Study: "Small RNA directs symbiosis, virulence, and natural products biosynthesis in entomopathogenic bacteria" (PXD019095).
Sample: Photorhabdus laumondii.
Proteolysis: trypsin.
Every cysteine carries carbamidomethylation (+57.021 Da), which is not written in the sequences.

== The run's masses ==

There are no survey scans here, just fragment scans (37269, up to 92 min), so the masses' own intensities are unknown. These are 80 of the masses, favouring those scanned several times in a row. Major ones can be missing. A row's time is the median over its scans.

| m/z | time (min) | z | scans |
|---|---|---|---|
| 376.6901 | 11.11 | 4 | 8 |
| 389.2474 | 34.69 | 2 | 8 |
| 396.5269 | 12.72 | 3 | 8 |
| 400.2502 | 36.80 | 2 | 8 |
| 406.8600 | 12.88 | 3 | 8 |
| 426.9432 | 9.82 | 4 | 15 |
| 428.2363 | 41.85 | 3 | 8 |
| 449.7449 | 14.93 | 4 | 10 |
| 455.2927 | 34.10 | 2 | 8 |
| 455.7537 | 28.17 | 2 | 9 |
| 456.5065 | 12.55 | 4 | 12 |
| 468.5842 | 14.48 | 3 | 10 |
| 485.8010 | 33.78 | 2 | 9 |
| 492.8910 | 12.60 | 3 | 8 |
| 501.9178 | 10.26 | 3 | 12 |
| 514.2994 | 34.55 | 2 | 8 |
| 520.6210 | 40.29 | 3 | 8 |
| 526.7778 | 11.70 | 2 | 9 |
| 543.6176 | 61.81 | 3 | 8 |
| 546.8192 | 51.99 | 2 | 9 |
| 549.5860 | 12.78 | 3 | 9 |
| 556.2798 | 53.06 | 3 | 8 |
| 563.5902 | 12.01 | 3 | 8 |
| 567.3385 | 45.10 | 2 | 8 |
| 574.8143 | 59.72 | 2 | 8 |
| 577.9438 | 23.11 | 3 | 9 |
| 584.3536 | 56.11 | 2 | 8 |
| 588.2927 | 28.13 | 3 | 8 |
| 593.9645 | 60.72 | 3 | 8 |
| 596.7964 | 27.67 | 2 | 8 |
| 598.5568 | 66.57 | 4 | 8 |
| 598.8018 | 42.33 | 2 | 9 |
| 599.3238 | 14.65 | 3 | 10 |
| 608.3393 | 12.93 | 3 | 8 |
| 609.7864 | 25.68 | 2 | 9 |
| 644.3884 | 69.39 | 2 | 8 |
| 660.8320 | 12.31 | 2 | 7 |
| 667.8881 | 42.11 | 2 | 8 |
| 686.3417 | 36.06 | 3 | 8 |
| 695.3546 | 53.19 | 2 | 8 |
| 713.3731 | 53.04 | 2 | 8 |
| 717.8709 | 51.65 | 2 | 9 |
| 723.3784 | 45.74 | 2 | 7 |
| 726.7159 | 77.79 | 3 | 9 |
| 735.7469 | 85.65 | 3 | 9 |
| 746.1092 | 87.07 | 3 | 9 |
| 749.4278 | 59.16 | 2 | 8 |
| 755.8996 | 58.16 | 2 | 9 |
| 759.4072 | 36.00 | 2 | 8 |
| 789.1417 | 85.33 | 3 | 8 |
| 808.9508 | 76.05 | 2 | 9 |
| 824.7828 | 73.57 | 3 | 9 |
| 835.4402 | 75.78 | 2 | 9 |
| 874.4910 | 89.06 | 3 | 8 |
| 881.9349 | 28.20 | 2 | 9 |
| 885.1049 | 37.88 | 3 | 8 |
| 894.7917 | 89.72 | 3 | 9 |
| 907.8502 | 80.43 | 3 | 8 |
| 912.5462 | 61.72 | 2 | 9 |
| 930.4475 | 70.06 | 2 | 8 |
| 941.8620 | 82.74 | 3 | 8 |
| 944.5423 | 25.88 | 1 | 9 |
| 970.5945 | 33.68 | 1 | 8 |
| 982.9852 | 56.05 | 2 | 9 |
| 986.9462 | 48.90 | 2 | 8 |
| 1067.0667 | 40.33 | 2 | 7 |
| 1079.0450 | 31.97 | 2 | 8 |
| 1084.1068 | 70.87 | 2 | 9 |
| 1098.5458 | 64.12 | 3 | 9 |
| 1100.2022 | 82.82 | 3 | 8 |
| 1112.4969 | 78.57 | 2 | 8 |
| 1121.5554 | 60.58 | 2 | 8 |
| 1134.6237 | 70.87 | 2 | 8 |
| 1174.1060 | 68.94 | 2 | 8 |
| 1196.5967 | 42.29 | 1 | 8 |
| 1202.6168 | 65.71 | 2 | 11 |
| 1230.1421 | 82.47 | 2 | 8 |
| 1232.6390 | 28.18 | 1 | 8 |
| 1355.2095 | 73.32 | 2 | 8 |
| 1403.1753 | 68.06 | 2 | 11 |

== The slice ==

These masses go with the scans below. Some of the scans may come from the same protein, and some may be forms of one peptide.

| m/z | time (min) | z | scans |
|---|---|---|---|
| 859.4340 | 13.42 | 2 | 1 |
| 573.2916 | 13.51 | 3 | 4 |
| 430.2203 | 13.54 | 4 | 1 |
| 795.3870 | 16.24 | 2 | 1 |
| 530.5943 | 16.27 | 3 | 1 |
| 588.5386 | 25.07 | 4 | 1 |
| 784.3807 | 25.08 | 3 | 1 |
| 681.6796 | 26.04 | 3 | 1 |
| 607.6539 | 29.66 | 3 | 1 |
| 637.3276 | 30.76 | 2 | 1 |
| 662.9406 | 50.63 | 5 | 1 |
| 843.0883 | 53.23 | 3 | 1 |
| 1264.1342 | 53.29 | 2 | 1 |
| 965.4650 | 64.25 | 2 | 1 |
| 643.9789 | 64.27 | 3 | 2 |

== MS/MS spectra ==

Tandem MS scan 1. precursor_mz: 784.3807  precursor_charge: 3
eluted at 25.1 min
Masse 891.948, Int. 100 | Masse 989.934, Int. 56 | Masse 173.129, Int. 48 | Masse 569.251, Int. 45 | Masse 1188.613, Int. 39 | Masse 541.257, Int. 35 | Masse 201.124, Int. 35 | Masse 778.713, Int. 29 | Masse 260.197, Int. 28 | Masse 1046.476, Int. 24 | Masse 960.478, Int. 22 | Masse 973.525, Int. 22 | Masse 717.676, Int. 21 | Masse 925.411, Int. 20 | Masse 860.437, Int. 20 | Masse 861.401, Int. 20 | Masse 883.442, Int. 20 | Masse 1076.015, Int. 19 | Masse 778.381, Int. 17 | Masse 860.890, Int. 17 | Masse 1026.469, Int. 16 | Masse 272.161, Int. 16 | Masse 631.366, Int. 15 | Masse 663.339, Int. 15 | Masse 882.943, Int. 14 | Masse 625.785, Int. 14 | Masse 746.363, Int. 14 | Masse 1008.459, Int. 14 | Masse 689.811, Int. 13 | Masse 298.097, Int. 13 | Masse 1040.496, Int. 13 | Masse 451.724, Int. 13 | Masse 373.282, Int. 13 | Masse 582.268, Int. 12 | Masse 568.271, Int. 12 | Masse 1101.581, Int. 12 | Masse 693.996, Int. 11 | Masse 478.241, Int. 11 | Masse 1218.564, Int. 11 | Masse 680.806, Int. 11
Peak assignments: y2 260.197; y3 373.282; y5 631.366; y7 860.437; y8 973.525; y9 1101.581; y10 1188.613; y11 2+ 663.339; y16 2+ 891.948; y17 2+ 960.478; y18 2+ 1040.496; y18 3+ 693.996; y19 2+ 1076.015; y19 3+ 717.676; b2 201.124; b3 272.161; b5 569.251; b10 1026.469; b11 2+ 582.268; b12 2+ 625.785; b13 2+ 689.811; b16 2+ 860.890; b18 2+ 989.934; b19 2+ 1046.476; y16-H2O 2+ 882.943; y16-NH3 2+ 883.442; b10-H2O 1008.459; b13-H2O 2+ 680.806; a2 173.129; a5 541.257; prec-H2O 3+ 778.381; prec-NH3 3+ 778.713; int(CH) 298.097; b16 2+ M+1 861.401
ID: SLACHPASTTHSQLNDEELIK - 99%
Source protein: O-succinylhomoserine sulfhydrylase (GPY51_04825, A0A6L9JNB9)

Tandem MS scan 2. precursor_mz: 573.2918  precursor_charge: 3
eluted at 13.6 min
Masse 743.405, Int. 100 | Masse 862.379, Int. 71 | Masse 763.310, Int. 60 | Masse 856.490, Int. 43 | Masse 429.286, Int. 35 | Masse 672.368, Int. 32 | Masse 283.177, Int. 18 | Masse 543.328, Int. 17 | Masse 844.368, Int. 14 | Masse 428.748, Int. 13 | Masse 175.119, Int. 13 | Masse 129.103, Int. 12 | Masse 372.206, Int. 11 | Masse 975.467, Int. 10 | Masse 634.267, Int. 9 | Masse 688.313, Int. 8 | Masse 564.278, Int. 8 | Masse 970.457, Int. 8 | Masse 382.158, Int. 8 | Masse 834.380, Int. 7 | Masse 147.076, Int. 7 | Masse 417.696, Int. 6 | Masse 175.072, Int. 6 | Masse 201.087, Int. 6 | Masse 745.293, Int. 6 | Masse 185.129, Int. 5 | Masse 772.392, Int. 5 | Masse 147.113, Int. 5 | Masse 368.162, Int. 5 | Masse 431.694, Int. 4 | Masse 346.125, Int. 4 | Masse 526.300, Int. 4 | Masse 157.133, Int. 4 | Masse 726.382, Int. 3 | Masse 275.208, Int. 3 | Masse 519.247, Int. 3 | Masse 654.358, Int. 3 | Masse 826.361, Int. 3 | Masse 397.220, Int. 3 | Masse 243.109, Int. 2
Peak assignments: y1 147.113; y2 275.208; y4 429.286; y5 543.328; y6 672.368; y7 743.405; y7 2+ 372.206; y8 856.490; y8 2+ 428.748; b2 175.072; b5 519.247; b6 634.267; b7 763.310; b7 2+ 382.158; b8 862.379; b8 2+ 431.694; b9 975.467; y1-H2O 129.103; y5-NH3 526.300; y6-H2O 654.358; y7-NH3 726.382; b4-NH3 2+ 201.087; b7-H2O 745.293; b8-H2O 844.368; a2 147.076; a8 834.380; int(IA-CO) 157.133; int(IA) 185.129; int(PGK) 283.177; int(TDE) 346.125; int(NPGK) 397.220
ID: SSDKTDEVIAENPGKK - 99%
Source protein: 6-phosphogluconate dehydrogenase, decarboxylating (gndA, A0A6L9JIG6)

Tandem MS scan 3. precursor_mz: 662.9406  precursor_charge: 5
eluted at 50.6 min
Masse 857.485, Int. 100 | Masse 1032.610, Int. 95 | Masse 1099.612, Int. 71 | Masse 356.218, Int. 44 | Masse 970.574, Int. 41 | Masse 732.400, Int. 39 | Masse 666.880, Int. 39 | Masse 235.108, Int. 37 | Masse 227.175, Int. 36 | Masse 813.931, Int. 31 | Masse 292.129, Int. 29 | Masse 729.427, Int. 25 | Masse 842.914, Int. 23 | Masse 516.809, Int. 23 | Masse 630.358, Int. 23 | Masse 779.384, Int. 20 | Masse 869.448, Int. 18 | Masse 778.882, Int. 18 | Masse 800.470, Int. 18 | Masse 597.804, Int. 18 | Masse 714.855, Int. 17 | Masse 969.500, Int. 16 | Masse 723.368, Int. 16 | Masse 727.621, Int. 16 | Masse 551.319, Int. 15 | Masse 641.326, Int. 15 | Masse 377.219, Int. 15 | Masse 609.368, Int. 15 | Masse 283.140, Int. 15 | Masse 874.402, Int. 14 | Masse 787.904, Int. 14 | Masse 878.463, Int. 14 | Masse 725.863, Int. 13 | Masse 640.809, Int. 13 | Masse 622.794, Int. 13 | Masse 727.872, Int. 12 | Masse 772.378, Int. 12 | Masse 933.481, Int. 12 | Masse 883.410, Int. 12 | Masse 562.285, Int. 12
Peak assignments: y5 551.319; y10 1032.610; y10 2+ 516.809; y12 2+ 609.368; y13 2+ 666.880; y14 2+ 732.400; y15 2+ 813.931; y26 3+ 969.500; b2 235.108; b3 292.129; b11 2+ 622.794; b13 2+ 714.855; b14 2+ 778.882; b15 2+ 842.914; y16-NH3 2+ 869.448; y17-NH3 2+ 933.481; int(LL) 227.175; b14 2+ M+1 779.384
ID: YAGLPNHPEHQLAQQYMN(deam)GKPSALLSFGIK - 90%
Source protein: O-succinylhomoserine sulfhydrylase (GPY51_04825, A0A6L9JNB9)

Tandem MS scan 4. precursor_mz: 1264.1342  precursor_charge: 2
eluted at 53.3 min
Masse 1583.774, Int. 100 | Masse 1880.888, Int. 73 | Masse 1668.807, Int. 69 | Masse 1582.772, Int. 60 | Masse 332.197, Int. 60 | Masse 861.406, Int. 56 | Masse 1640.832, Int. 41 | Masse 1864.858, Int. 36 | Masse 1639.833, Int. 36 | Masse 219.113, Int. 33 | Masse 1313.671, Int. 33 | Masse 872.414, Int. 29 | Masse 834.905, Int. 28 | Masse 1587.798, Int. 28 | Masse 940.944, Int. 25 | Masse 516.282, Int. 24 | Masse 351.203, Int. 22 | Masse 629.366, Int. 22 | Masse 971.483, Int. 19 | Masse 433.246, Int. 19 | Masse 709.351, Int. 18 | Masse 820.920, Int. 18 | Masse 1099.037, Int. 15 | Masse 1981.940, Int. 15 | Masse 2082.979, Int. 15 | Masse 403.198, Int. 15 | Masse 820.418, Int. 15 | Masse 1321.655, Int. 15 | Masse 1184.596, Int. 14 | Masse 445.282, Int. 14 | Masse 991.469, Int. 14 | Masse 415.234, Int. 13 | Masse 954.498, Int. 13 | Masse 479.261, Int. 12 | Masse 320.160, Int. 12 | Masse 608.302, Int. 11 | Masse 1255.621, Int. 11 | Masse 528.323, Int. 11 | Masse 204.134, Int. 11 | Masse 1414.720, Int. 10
Peak assignments: y2 204.134; y3 351.203; y4 479.261; y5 608.302; y6 709.351; y7 872.414; y8 971.483; y10 1184.596; y11 1321.655; y14 1668.807; y14 2+ 834.905; y16 1880.888; y16 2+ 940.944; y17 1981.940; y17 2+ 991.469; y18 2082.979; b2 219.113; b3 332.197; b4 445.282; b5-H2O 528.323; b6-H2O 629.366; prec-NH3 2+ 1255.621
ID: FAILTTPDPSYHNVVYTEQFGK - 99%
Source protein: O-succinylhomoserine sulfhydrylase (GPY51_04825, A0A6L9JNB9)

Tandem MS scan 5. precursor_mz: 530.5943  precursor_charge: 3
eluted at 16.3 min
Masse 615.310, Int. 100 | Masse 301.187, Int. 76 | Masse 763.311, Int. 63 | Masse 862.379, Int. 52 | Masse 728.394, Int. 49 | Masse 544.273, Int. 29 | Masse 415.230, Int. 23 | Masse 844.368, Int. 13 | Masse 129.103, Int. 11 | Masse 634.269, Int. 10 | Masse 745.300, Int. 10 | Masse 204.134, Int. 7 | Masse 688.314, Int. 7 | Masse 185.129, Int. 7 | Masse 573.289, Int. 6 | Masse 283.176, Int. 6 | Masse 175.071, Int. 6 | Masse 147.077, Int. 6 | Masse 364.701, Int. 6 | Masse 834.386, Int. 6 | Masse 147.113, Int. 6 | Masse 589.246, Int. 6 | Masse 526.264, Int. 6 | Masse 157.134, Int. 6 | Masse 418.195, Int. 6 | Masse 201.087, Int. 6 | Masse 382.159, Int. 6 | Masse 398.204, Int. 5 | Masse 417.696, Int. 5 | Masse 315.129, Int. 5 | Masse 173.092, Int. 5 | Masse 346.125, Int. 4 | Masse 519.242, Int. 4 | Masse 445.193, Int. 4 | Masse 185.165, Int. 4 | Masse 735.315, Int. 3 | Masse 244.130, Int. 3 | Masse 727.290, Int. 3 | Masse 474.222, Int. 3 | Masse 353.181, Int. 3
Relative to scan 2, the neutral mass is about 128.09 Da lighter. Recurring here: that scan's b2, b5, b6, b7, b7 2+, b8 and y1. Shifted by that mass: that scan's y4 to 301.187 (y3 here), y5 to 415.230 (y4 here), y6 to 544.273 (y5 here), y7 to 615.310 (y6 here), y8 to 728.394 (y7 here).
Peak assignments: y1 147.113; y2 204.134; y3 301.187; y4 415.230; y5 544.273; y6 615.310; y7 728.394; y7 2+ 364.701; b2 175.071; b4 418.195; b5 519.242; b6 634.269; b7 763.311; b7 2+ 382.159; b8 862.379; y1-H2O 129.103; y3-H2O 283.176; y4-NH3 398.204; y5-H2O 526.264; b4-NH3 2+ 201.087; b7-H2O 745.300; b8-H2O 844.368; a2 147.077; a7 735.315; a8 834.386; int(IA-CO) 157.134; int(IA) 185.129; int(DK) 244.130; int(AEN) 315.129; int(TDE) 346.125; int(TDEV) 445.193; int(KTDE) 474.222
ID: SSDKTDEVIAENPGK - 99%
Source protein: 6-phosphogluconate dehydrogenase, decarboxylating (gndA, A0A6L9JIG6)

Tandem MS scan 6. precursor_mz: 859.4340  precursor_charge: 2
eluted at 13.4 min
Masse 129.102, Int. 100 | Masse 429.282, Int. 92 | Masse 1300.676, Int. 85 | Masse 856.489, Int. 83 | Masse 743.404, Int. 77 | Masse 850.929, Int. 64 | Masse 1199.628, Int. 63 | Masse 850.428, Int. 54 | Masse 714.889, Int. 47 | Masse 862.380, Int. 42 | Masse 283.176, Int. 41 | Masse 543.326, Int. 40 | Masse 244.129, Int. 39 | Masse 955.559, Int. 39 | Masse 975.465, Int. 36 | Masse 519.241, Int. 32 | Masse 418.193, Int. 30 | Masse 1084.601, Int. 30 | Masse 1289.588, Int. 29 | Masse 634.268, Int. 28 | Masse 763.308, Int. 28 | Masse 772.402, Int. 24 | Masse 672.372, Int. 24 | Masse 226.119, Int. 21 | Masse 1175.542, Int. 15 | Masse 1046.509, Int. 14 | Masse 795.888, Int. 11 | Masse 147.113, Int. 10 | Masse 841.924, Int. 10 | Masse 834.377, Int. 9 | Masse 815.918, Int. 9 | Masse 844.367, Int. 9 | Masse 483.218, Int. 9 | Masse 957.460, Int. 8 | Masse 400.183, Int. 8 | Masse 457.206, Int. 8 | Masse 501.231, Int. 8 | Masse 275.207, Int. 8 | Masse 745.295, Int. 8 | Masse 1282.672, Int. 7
Same neutral mass as scan 2, in a different charge state and at about the same time. Shared peaks include that scan's b9, y1, y2, y4, y5, y6, y7 and y8.
Peak assignments: y1 147.113; y2 275.207; y4 429.282; y5 543.326; y6 672.372; y7 743.404; y8 856.489; y9 955.559; y10 1084.601; y11 1199.628; y12 1300.676; y13 2+ 714.889; y14 2+ 772.402; y15 2+ 815.918; b4 418.193; b5 519.241; b6 634.268; b7 763.308; b8 862.380; b9 975.465; b10 1046.509; b11 1175.542; b12 1289.588; y1-H2O 129.102; y12-H2O 1282.672; b4-H2O 400.183; b5-H2O 501.231; b7-H2O 745.295; b8-H2O 844.367; b9-H2O 957.460; a8 834.377; prec-H2O 2+ 850.428; prec-NH3 2+ 850.929; int(DK) 244.129; int(PGK) 283.176
ID: SSDKTDEVIAENPGKK - 99%
Source protein: 6-phosphogluconate dehydrogenase, decarboxylating (gndA, A0A6L9JIG6)

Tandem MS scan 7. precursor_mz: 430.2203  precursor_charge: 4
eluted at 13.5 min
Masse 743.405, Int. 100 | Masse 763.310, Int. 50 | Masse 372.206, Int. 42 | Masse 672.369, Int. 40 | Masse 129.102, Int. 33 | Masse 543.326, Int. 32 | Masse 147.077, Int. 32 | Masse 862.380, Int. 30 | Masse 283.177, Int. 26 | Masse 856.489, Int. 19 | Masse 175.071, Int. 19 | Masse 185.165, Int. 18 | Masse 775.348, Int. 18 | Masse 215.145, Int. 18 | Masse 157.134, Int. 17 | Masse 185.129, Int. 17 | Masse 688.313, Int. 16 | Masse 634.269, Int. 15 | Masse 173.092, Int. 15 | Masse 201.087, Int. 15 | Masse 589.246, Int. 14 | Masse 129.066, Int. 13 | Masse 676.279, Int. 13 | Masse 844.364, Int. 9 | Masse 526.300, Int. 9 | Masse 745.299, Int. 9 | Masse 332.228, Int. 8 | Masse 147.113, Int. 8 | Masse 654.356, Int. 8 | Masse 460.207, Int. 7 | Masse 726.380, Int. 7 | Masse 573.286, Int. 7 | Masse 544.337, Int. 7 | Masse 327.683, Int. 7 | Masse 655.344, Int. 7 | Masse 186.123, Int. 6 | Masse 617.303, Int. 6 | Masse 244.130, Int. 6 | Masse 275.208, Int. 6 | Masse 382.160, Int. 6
The same neutral mass as scan 6, at another charge and at about the same time. Recurring here: scan 6's b7, b8, y1, y2, y5, y6, y7 and y8.
Peak assignments: y1 147.113; y2 275.208; y3 332.228; y4 2+ 215.145; y5 543.326; y6 672.369; y7 743.405; y7 2+ 372.206; y8 856.489; b2 175.071; b6 634.269; b7 763.310; b7 2+ 382.160; b8 862.380; y1-H2O 129.102; y5-NH3 526.300; y6-H2O 654.356; y6-NH3 655.344; y6-H2O 2+ 327.683; y7-NH3 726.380; b4-NH3 2+ 201.087; b7-H2O 745.299; b8-H2O 844.364; a2 147.077; prec 3+ 573.286; int(IA-CO) 157.134; int(IA) 185.129; int(GK) 186.123; int(DK) 244.130; int(PGK) 283.177; int(DKTD) 460.207; y5 M+1 544.337
ID: SSDKTDEVIAENPGKK - 99%
Source protein: 6-phosphogluconate dehydrogenase, decarboxylating (gndA, A0A6L9JIG6)

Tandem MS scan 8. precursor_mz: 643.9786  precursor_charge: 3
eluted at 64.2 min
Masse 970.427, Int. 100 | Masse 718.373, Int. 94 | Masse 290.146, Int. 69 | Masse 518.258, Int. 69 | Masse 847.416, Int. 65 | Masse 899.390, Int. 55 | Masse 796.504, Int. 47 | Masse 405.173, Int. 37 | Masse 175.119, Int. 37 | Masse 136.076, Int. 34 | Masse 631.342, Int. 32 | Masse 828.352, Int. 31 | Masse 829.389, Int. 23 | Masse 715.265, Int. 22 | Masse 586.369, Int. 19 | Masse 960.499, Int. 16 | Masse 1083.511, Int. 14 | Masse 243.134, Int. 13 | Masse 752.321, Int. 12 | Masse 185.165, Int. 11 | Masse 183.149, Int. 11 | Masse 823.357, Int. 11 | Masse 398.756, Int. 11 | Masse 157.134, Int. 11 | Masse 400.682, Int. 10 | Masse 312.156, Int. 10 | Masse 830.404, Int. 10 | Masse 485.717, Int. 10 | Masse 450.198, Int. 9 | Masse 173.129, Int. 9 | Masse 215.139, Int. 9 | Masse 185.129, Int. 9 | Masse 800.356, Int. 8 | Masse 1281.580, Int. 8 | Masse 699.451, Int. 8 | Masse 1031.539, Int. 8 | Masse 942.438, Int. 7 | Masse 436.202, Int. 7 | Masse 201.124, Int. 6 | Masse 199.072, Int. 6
Peak assignments: y1 175.119; y2 290.146; y3 405.173; y4 518.258; y5 631.342; y6 718.373; y7 847.416; y8 960.499; y9 1031.539; b6 715.265; b7 828.352; b8 899.390; b8 2+ 450.198; b9 970.427; b9 2+ 485.717; b10 1083.511; b12-H2O 1281.580; a7 800.356; a9 942.438; int(IA-CO) 157.134; int(SL-CO) 173.129; int(IA) 185.129; int(SL) 201.124; int(LE-CO) 215.139; int(LE) 243.134
ID: FAEHDDIAALESLIDDR - 99%
Source protein: O-succinylhomoserine sulfhydrylase (GPY51_04825, A0A6L9JNB9)

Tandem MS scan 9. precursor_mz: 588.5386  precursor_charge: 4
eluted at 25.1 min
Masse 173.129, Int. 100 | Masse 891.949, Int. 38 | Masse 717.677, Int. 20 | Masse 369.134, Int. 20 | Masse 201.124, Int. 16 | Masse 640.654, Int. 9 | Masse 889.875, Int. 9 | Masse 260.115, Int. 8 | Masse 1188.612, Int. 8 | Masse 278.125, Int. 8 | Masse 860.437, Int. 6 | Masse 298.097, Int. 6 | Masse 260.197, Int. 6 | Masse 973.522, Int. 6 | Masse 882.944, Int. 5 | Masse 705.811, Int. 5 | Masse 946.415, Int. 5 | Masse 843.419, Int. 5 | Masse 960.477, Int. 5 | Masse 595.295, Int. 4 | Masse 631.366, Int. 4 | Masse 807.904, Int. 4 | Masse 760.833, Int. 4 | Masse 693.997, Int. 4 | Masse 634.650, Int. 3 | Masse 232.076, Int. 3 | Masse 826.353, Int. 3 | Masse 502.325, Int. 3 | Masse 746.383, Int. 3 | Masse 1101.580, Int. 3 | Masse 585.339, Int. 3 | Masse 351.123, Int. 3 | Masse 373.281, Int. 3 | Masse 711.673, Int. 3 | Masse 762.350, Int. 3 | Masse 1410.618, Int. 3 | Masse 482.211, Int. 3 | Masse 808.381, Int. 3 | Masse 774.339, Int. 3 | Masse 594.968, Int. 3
Same neutral mass as scan 1, at another charge and at about the same time. Recurring here: that scan's y7, y8, y9, y10, y16 2+, y17 2+, y18 3+ and y19 3+.
Peak assignments: y2 260.197; y3 373.281; y4 502.325; y5 631.366; y7 860.437; y8 973.522; y9 1101.580; y10 1188.612; y14 2+ 807.904; y15 2+ 843.419; y16 2+ 891.949; y16 3+ 594.968; y17 2+ 960.477; y17 3+ 640.654; y18 3+ 693.997; y19 3+ 717.677; b2 201.124; y16-H2O 2+ 882.944; a2 173.129; int(AC) 232.076; int(CH) 298.097; int(ACH) 369.134; int(LACH) 482.211; y16 3+ M+1 595.295
ID: SLACHPASTTHSQLNDEELIK - 99%
Source protein: O-succinylhomoserine sulfhydrylase (GPY51_04825, A0A6L9JNB9)

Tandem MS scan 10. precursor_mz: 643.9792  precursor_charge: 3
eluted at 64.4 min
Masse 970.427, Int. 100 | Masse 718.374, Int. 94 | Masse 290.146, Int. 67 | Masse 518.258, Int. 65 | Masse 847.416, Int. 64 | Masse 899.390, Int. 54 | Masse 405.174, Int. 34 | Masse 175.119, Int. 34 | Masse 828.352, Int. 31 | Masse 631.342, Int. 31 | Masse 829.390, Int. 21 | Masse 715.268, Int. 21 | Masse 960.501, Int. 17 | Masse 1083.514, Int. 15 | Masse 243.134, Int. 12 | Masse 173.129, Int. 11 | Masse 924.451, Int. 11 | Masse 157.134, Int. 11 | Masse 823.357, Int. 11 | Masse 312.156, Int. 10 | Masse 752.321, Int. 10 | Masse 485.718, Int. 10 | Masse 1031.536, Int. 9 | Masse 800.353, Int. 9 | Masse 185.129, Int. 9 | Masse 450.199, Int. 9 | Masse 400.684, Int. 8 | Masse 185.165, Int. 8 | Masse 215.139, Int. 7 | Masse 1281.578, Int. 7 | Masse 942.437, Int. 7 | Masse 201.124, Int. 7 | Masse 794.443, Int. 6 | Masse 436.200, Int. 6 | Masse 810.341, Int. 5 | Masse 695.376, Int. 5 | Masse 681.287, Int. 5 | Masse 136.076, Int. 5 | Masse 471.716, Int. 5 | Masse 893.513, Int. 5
The same precursor as scan 8 and at about the same time. The peaks in common include scan 8's y2, y3, y4, y5, y6, y7, y8 and y9.
Peak assignments: y1 175.119; y2 290.146; y3 405.174; y4 518.258; y5 631.342; y6 718.374; y7 847.416; y8 960.501; y9 1031.536; b6 715.268; b7 828.352; b8 899.390; b8 2+ 450.199; b9 970.427; b9 2+ 485.718; b10 1083.514; b7-H2O 810.341; b12-H2O 1281.578; a7 800.353; a9 942.437; int(IA-CO) 157.134; int(SL-CO) 173.129; int(IA) 185.129; int(SL) 201.124; int(LE-CO) 215.139; int(LE) 243.134
ID: FAEHDDIAALESLIDDR - 99%
Source protein: O-succinylhomoserine sulfhydrylase (GPY51_04825, A0A6L9JNB9)

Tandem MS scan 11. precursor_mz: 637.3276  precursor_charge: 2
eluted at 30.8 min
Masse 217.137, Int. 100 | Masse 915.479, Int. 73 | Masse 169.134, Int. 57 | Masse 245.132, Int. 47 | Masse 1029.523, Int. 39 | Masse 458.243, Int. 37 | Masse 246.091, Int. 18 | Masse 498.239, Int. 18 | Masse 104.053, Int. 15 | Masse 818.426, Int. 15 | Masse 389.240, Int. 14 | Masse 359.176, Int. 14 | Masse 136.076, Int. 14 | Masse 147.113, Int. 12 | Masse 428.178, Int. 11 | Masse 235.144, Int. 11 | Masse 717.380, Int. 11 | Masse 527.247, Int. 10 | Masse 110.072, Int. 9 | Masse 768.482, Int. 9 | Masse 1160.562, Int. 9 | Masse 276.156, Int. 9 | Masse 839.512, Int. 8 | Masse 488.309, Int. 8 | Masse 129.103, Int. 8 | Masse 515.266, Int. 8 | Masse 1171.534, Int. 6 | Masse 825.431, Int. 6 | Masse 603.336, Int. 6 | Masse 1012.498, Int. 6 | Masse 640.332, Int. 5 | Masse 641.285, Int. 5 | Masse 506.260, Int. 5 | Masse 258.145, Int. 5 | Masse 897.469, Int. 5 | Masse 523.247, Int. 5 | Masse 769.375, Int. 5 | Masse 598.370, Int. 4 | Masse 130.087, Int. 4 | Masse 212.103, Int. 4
Peak assignments: y1 147.113; y2 276.156; y3 389.240; y4 488.309; y5 603.336; y6 717.380; y7 818.426; y8 915.479; y8 2+ 458.243; y9 1029.523; y9 2+ 515.266; y10 1160.562; b2 245.132; b3 359.176; y1-H2O 129.103; y1-NH3 130.087; y2-H2O 258.145; y8-H2O 897.469; y9-NH3 1012.498; y9-H2O 2+ 506.260; a2 217.137; int(NP) 212.103; int(MN) 246.091; int(PTND) 428.178; int(PTNDV) 527.247; int(PTNDVL) 640.332; imm. M 104.053
ID: IMNPTNDVLEK - 99%
Source protein: O-succinylhomoserine sulfhydrylase (GPY51_04825, A0A6L9JNB9)

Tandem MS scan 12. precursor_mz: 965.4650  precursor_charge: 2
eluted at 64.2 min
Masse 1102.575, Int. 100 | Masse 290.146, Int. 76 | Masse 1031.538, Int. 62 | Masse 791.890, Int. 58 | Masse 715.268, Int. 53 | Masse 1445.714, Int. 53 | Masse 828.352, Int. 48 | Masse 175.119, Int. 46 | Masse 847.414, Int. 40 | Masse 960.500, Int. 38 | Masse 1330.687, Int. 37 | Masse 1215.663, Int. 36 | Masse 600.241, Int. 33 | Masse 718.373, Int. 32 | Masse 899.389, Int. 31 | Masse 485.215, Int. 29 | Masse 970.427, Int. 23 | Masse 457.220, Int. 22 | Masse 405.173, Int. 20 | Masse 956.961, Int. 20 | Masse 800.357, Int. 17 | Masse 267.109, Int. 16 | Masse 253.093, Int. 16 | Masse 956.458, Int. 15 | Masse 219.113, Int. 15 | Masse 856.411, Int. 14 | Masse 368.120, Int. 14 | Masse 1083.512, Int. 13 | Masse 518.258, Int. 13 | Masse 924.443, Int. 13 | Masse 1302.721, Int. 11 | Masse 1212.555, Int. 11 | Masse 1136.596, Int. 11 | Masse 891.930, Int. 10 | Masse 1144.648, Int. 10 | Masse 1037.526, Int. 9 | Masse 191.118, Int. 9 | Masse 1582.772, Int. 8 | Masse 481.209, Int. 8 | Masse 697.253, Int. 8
Same neutral mass as scan 10, at another charge and at about the same time. Shared peaks include that scan's y1, y2, y3, y4, y6, y7, y8 and y9.
Peak assignments: y1 175.119; y2 290.146; y3 405.173; y4 518.258; y6 718.373; y7 847.414; y8 960.500; y9 1031.538; y10 1102.575; y11 1215.663; y12 1330.687; y13 1445.714; y14 1582.772; y14 2+ 791.890; y15 2+ 856.411; y16 2+ 891.930; b2 219.113; b4 485.215; b5 600.241; b6 715.268; b7 828.352; b8 899.389; b9 970.427; b10 1083.512; b11 1212.555; b6-H2O 697.253; a2 191.118; a4 457.220; a7 800.357; prec-H2O 2+ 956.458; int(HD) 253.093; int(EH) 267.109; int(HDD) 368.120; int(HDDI) 481.209; prec-H2O 2+ M+1 956.961
ID: FAEHDDIAALESLIDDR - 99%
Source protein: O-succinylhomoserine sulfhydrylase (GPY51_04825, A0A6L9JNB9)

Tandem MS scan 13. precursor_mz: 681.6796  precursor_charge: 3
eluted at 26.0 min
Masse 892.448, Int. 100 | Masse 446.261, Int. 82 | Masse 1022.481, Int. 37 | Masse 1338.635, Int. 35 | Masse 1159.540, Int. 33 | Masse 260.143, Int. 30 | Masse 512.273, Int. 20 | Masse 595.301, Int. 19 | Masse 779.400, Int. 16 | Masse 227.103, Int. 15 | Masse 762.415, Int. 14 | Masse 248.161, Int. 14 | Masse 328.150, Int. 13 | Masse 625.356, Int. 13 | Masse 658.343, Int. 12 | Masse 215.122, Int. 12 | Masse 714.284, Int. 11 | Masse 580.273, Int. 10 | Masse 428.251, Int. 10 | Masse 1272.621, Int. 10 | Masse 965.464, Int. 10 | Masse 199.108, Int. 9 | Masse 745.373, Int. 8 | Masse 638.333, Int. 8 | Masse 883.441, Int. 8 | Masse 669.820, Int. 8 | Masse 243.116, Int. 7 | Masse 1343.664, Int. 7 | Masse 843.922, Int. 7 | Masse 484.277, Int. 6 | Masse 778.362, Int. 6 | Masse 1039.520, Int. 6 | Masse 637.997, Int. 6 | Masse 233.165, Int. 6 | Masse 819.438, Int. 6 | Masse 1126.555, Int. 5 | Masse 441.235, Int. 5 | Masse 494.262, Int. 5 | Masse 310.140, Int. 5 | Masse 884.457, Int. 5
Peak assignments: y2 248.161; y4 446.261; y6 658.343; y7 745.373; y9 965.464; y10 1022.481; y11 1159.540; y11 2+ 580.273; y12 1272.621; y13 1343.664; y15 2+ 779.400; y16 2+ 843.922; y17 2+ 892.448; y17 3+ 595.301; y18 3+ 637.997; b2 260.143; y4-H2O 428.251; y4-NH3 2+ 215.122; y17-H2O 2+ 883.441; b2-NH3 243.116; int(PT) 199.108; int(PE) 227.103; int(PDP) 310.140; int(PET) 328.150; int(PETL) 441.235; int(PETLA) 512.273; int(PETLAI) 625.356; y18 3+ M+1 638.333
ID: MKPETLAIHGGYSPDPTTK - 99%
Source protein: O-succinylhomoserine sulfhydrylase (GPY51_04825, A0A6L9JNB9)

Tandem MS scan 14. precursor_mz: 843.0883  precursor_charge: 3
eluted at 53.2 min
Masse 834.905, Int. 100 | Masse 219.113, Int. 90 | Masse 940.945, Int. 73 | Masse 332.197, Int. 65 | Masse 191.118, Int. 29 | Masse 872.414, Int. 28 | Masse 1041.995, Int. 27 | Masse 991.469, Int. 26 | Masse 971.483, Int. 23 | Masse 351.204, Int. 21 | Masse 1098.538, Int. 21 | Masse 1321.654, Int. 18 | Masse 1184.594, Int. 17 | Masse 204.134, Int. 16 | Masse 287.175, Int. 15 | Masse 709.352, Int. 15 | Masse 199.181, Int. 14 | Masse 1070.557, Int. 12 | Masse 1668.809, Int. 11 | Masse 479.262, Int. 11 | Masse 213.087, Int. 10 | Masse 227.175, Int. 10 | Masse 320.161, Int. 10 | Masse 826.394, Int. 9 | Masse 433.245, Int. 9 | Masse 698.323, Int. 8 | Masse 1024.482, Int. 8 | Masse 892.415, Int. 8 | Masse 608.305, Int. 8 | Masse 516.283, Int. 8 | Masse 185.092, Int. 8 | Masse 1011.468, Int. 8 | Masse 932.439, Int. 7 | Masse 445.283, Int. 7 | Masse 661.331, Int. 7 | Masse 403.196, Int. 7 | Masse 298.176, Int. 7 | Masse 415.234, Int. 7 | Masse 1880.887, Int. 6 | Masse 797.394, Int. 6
The same neutral mass as scan 4, in a different charge state and at about the same time. The peaks in common include scan 4's y8, y10, y11, y14, y14 2+, y16, y16 2+ and y17 2+.
Peak assignments: y2 204.134; y3 351.204; y4 479.262; y5 608.305; y6 709.352; y7 872.414; y8 971.483; y9 1070.557; y10 1184.594; y11 1321.654; y11 2+ 661.331; y14 1668.809; y14 2+ 834.905; y15 2+ 892.415; y16 1880.887; y16 2+ 940.945; y17 2+ 991.469; y18 2+ 1041.995; y19 2+ 1098.538; b2 219.113; b3 332.197; b4 445.283; y14-NH3 2+ 826.394; y16-NH3 2+ 932.439; a2 191.118; int(PS) 185.092; int(IL-CO) 199.181; int(PD) 213.087; int(IL) 227.175; int(PSYHNV) 698.323
ID: FAILTTPDPSYHNVVYTEQFGK - 99%
Source protein: O-succinylhomoserine sulfhydrylase (GPY51_04825, A0A6L9JNB9)

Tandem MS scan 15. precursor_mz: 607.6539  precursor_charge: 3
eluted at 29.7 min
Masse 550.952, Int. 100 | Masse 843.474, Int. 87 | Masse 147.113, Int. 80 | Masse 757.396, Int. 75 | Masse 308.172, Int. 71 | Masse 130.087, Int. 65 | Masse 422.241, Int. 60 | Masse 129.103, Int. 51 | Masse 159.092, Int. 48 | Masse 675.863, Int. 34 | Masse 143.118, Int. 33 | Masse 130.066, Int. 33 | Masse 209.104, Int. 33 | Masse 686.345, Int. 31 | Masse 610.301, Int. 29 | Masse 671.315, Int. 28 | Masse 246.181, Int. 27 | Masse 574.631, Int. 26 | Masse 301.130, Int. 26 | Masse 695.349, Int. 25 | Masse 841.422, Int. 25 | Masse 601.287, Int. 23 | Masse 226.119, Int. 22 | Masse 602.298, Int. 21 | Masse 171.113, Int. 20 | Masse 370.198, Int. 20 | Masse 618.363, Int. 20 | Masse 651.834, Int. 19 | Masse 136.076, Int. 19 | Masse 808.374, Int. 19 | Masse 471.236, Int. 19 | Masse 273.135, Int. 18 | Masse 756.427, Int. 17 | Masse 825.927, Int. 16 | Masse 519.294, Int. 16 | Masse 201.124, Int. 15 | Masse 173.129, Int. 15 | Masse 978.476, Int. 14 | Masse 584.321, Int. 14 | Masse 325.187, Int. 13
Peak assignments: y1 147.113; y2 246.181; y4 519.294; y5 618.363; y7 843.474; y7 2+ 422.241; y11 2+ 675.863; y12 2+ 757.396; y13 2+ 825.927; y13 3+ 550.952; y14 3+ 574.631; b2 171.113; b3 308.172; b4 471.236; b5 584.321; b7 841.422; b8 978.476; b10 2+ 602.298; b11 2+ 651.834; b12 2+ 695.349; y1-H2O 129.103; y1-NH3 130.087; b12-H2O 2+ 686.345; a2 143.118; int(AH) 209.104; int(PQ) 226.119; int(HY-CO) 273.135; int(HY) 301.130; int(PQV) 325.187; imm. Y 136.076; imm. W 159.092
ID: VAHYLQEHPQVSWVK - 99%
Source protein: O-succinylhomoserine sulfhydrylase (GPY51_04825, A0A6L9JNB9)

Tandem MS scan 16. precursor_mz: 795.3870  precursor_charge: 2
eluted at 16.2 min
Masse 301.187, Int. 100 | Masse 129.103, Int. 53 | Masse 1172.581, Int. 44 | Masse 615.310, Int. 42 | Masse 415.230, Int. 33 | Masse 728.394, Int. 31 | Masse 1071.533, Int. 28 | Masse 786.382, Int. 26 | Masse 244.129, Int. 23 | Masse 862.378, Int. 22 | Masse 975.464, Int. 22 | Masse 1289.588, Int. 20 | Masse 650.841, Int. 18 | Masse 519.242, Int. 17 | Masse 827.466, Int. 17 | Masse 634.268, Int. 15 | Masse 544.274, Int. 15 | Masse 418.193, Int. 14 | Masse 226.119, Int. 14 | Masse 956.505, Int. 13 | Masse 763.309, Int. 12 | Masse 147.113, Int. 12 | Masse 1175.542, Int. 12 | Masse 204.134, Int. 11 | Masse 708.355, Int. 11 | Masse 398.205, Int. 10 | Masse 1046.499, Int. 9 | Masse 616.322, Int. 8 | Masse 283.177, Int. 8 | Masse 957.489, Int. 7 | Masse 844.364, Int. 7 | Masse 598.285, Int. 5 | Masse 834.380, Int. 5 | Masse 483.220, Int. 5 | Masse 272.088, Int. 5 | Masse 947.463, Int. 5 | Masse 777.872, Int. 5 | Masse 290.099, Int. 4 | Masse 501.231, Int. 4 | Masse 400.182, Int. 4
The same neutral mass as scan 5, at another charge and at about the same time. The peaks in common include that scan's b8, y1, y2, y3, y4, y5, y6 and y7.
Peak assignments: y1 147.113; y2 204.134; y3 301.187; y4 415.230; y5 544.274; y6 615.310; y7 728.394; y8 827.466; y9 956.505; y10 1071.533; y11 1172.581; y12 2+ 650.841; y13 2+ 708.355; b3 290.099; b4 418.193; b5 519.242; b6 634.268; b7 763.309; b8 862.378; b9 975.464; b10 1046.499; b11 1175.542; b12 1289.588; y1-H2O 129.103; y3-H2O 283.177; y4-NH3 398.205; y6-NH3 598.285; b3-H2O 272.088; b4-H2O 400.182; b5-H2O 501.231; b8-H2O 844.364; a8 834.380; a9 947.463; prec-H2O 2+ 786.382; int(DK) 244.129; y6 M+1 616.322
ID: SSDKTDEVIAENPGK - 99%
Source protein: 6-phosphogluconate dehydrogenase, decarboxylating (gndA, A0A6L9JIG6)

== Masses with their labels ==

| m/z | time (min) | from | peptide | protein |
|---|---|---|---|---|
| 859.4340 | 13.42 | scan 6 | SSDKTDEVIAENPGKK | gndA |
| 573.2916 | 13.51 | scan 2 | SSDKTDEVIAENPGKK | gndA |
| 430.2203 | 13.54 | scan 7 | SSDKTDEVIAENPGKK | gndA |
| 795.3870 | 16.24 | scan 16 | SSDKTDEVIAENPGK | gndA |
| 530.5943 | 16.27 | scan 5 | SSDKTDEVIAENPGK | gndA |
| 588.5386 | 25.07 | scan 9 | SLACHPASTTHSQLNDEELIK | O-succinylhomoserine sulfhydrylase (A0A6L9JNB9) |
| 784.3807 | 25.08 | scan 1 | SLACHPASTTHSQLNDEELIK | O-succinylhomoserine sulfhydrylase (A0A6L9JNB9) |
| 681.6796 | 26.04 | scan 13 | MKPETLAIHGGYSPDPTTK | O-succinylhomoserine sulfhydrylase (A0A6L9JNB9) |
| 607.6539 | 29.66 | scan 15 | VAHYLQEHPQVSWVK | O-succinylhomoserine sulfhydrylase (A0A6L9JNB9) |
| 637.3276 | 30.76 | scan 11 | IMNPTNDVLEK | O-succinylhomoserine sulfhydrylase (A0A6L9JNB9) |
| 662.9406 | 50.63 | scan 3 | YAGLPNHPEHQLAQQYMN(deam)GKPSALLSFGIK | O-succinylhomoserine sulfhydrylase (A0A6L9JNB9) |
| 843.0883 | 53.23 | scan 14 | FAILTTPDPSYHNVVYTEQFGK | O-succinylhomoserine sulfhydrylase (A0A6L9JNB9) |
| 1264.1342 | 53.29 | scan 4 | FAILTTPDPSYHNVVYTEQFGK | O-succinylhomoserine sulfhydrylase (A0A6L9JNB9) |
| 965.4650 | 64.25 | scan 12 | FAEHDDIAALESLIDDR | O-succinylhomoserine sulfhydrylase (A0A6L9JNB9) |
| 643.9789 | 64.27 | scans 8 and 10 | FAEHDDIAALESLIDDR | O-succinylhomoserine sulfhydrylase (A0A6L9JNB9) |

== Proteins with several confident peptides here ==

- Scans 1, 3, 4, 8, 9, 10, 11, 12, 13, 14 and 15: 7 peptides of O-succinylhomoserine sulfhydrylase (GPY51_04825, A0A6L9JNB9). These scans cover residues 1-19, 55-65, 127-143, 232-253, 301-345 and 372-392 of its 424 residues.
- Scans 2, 5, 6, 7 and 16: 2 peptides of 6-phosphogluconate dehydrogenase, decarboxylating (gndA, A0A6L9JIG6). These scans cover residues 35-50 of its 468 residues.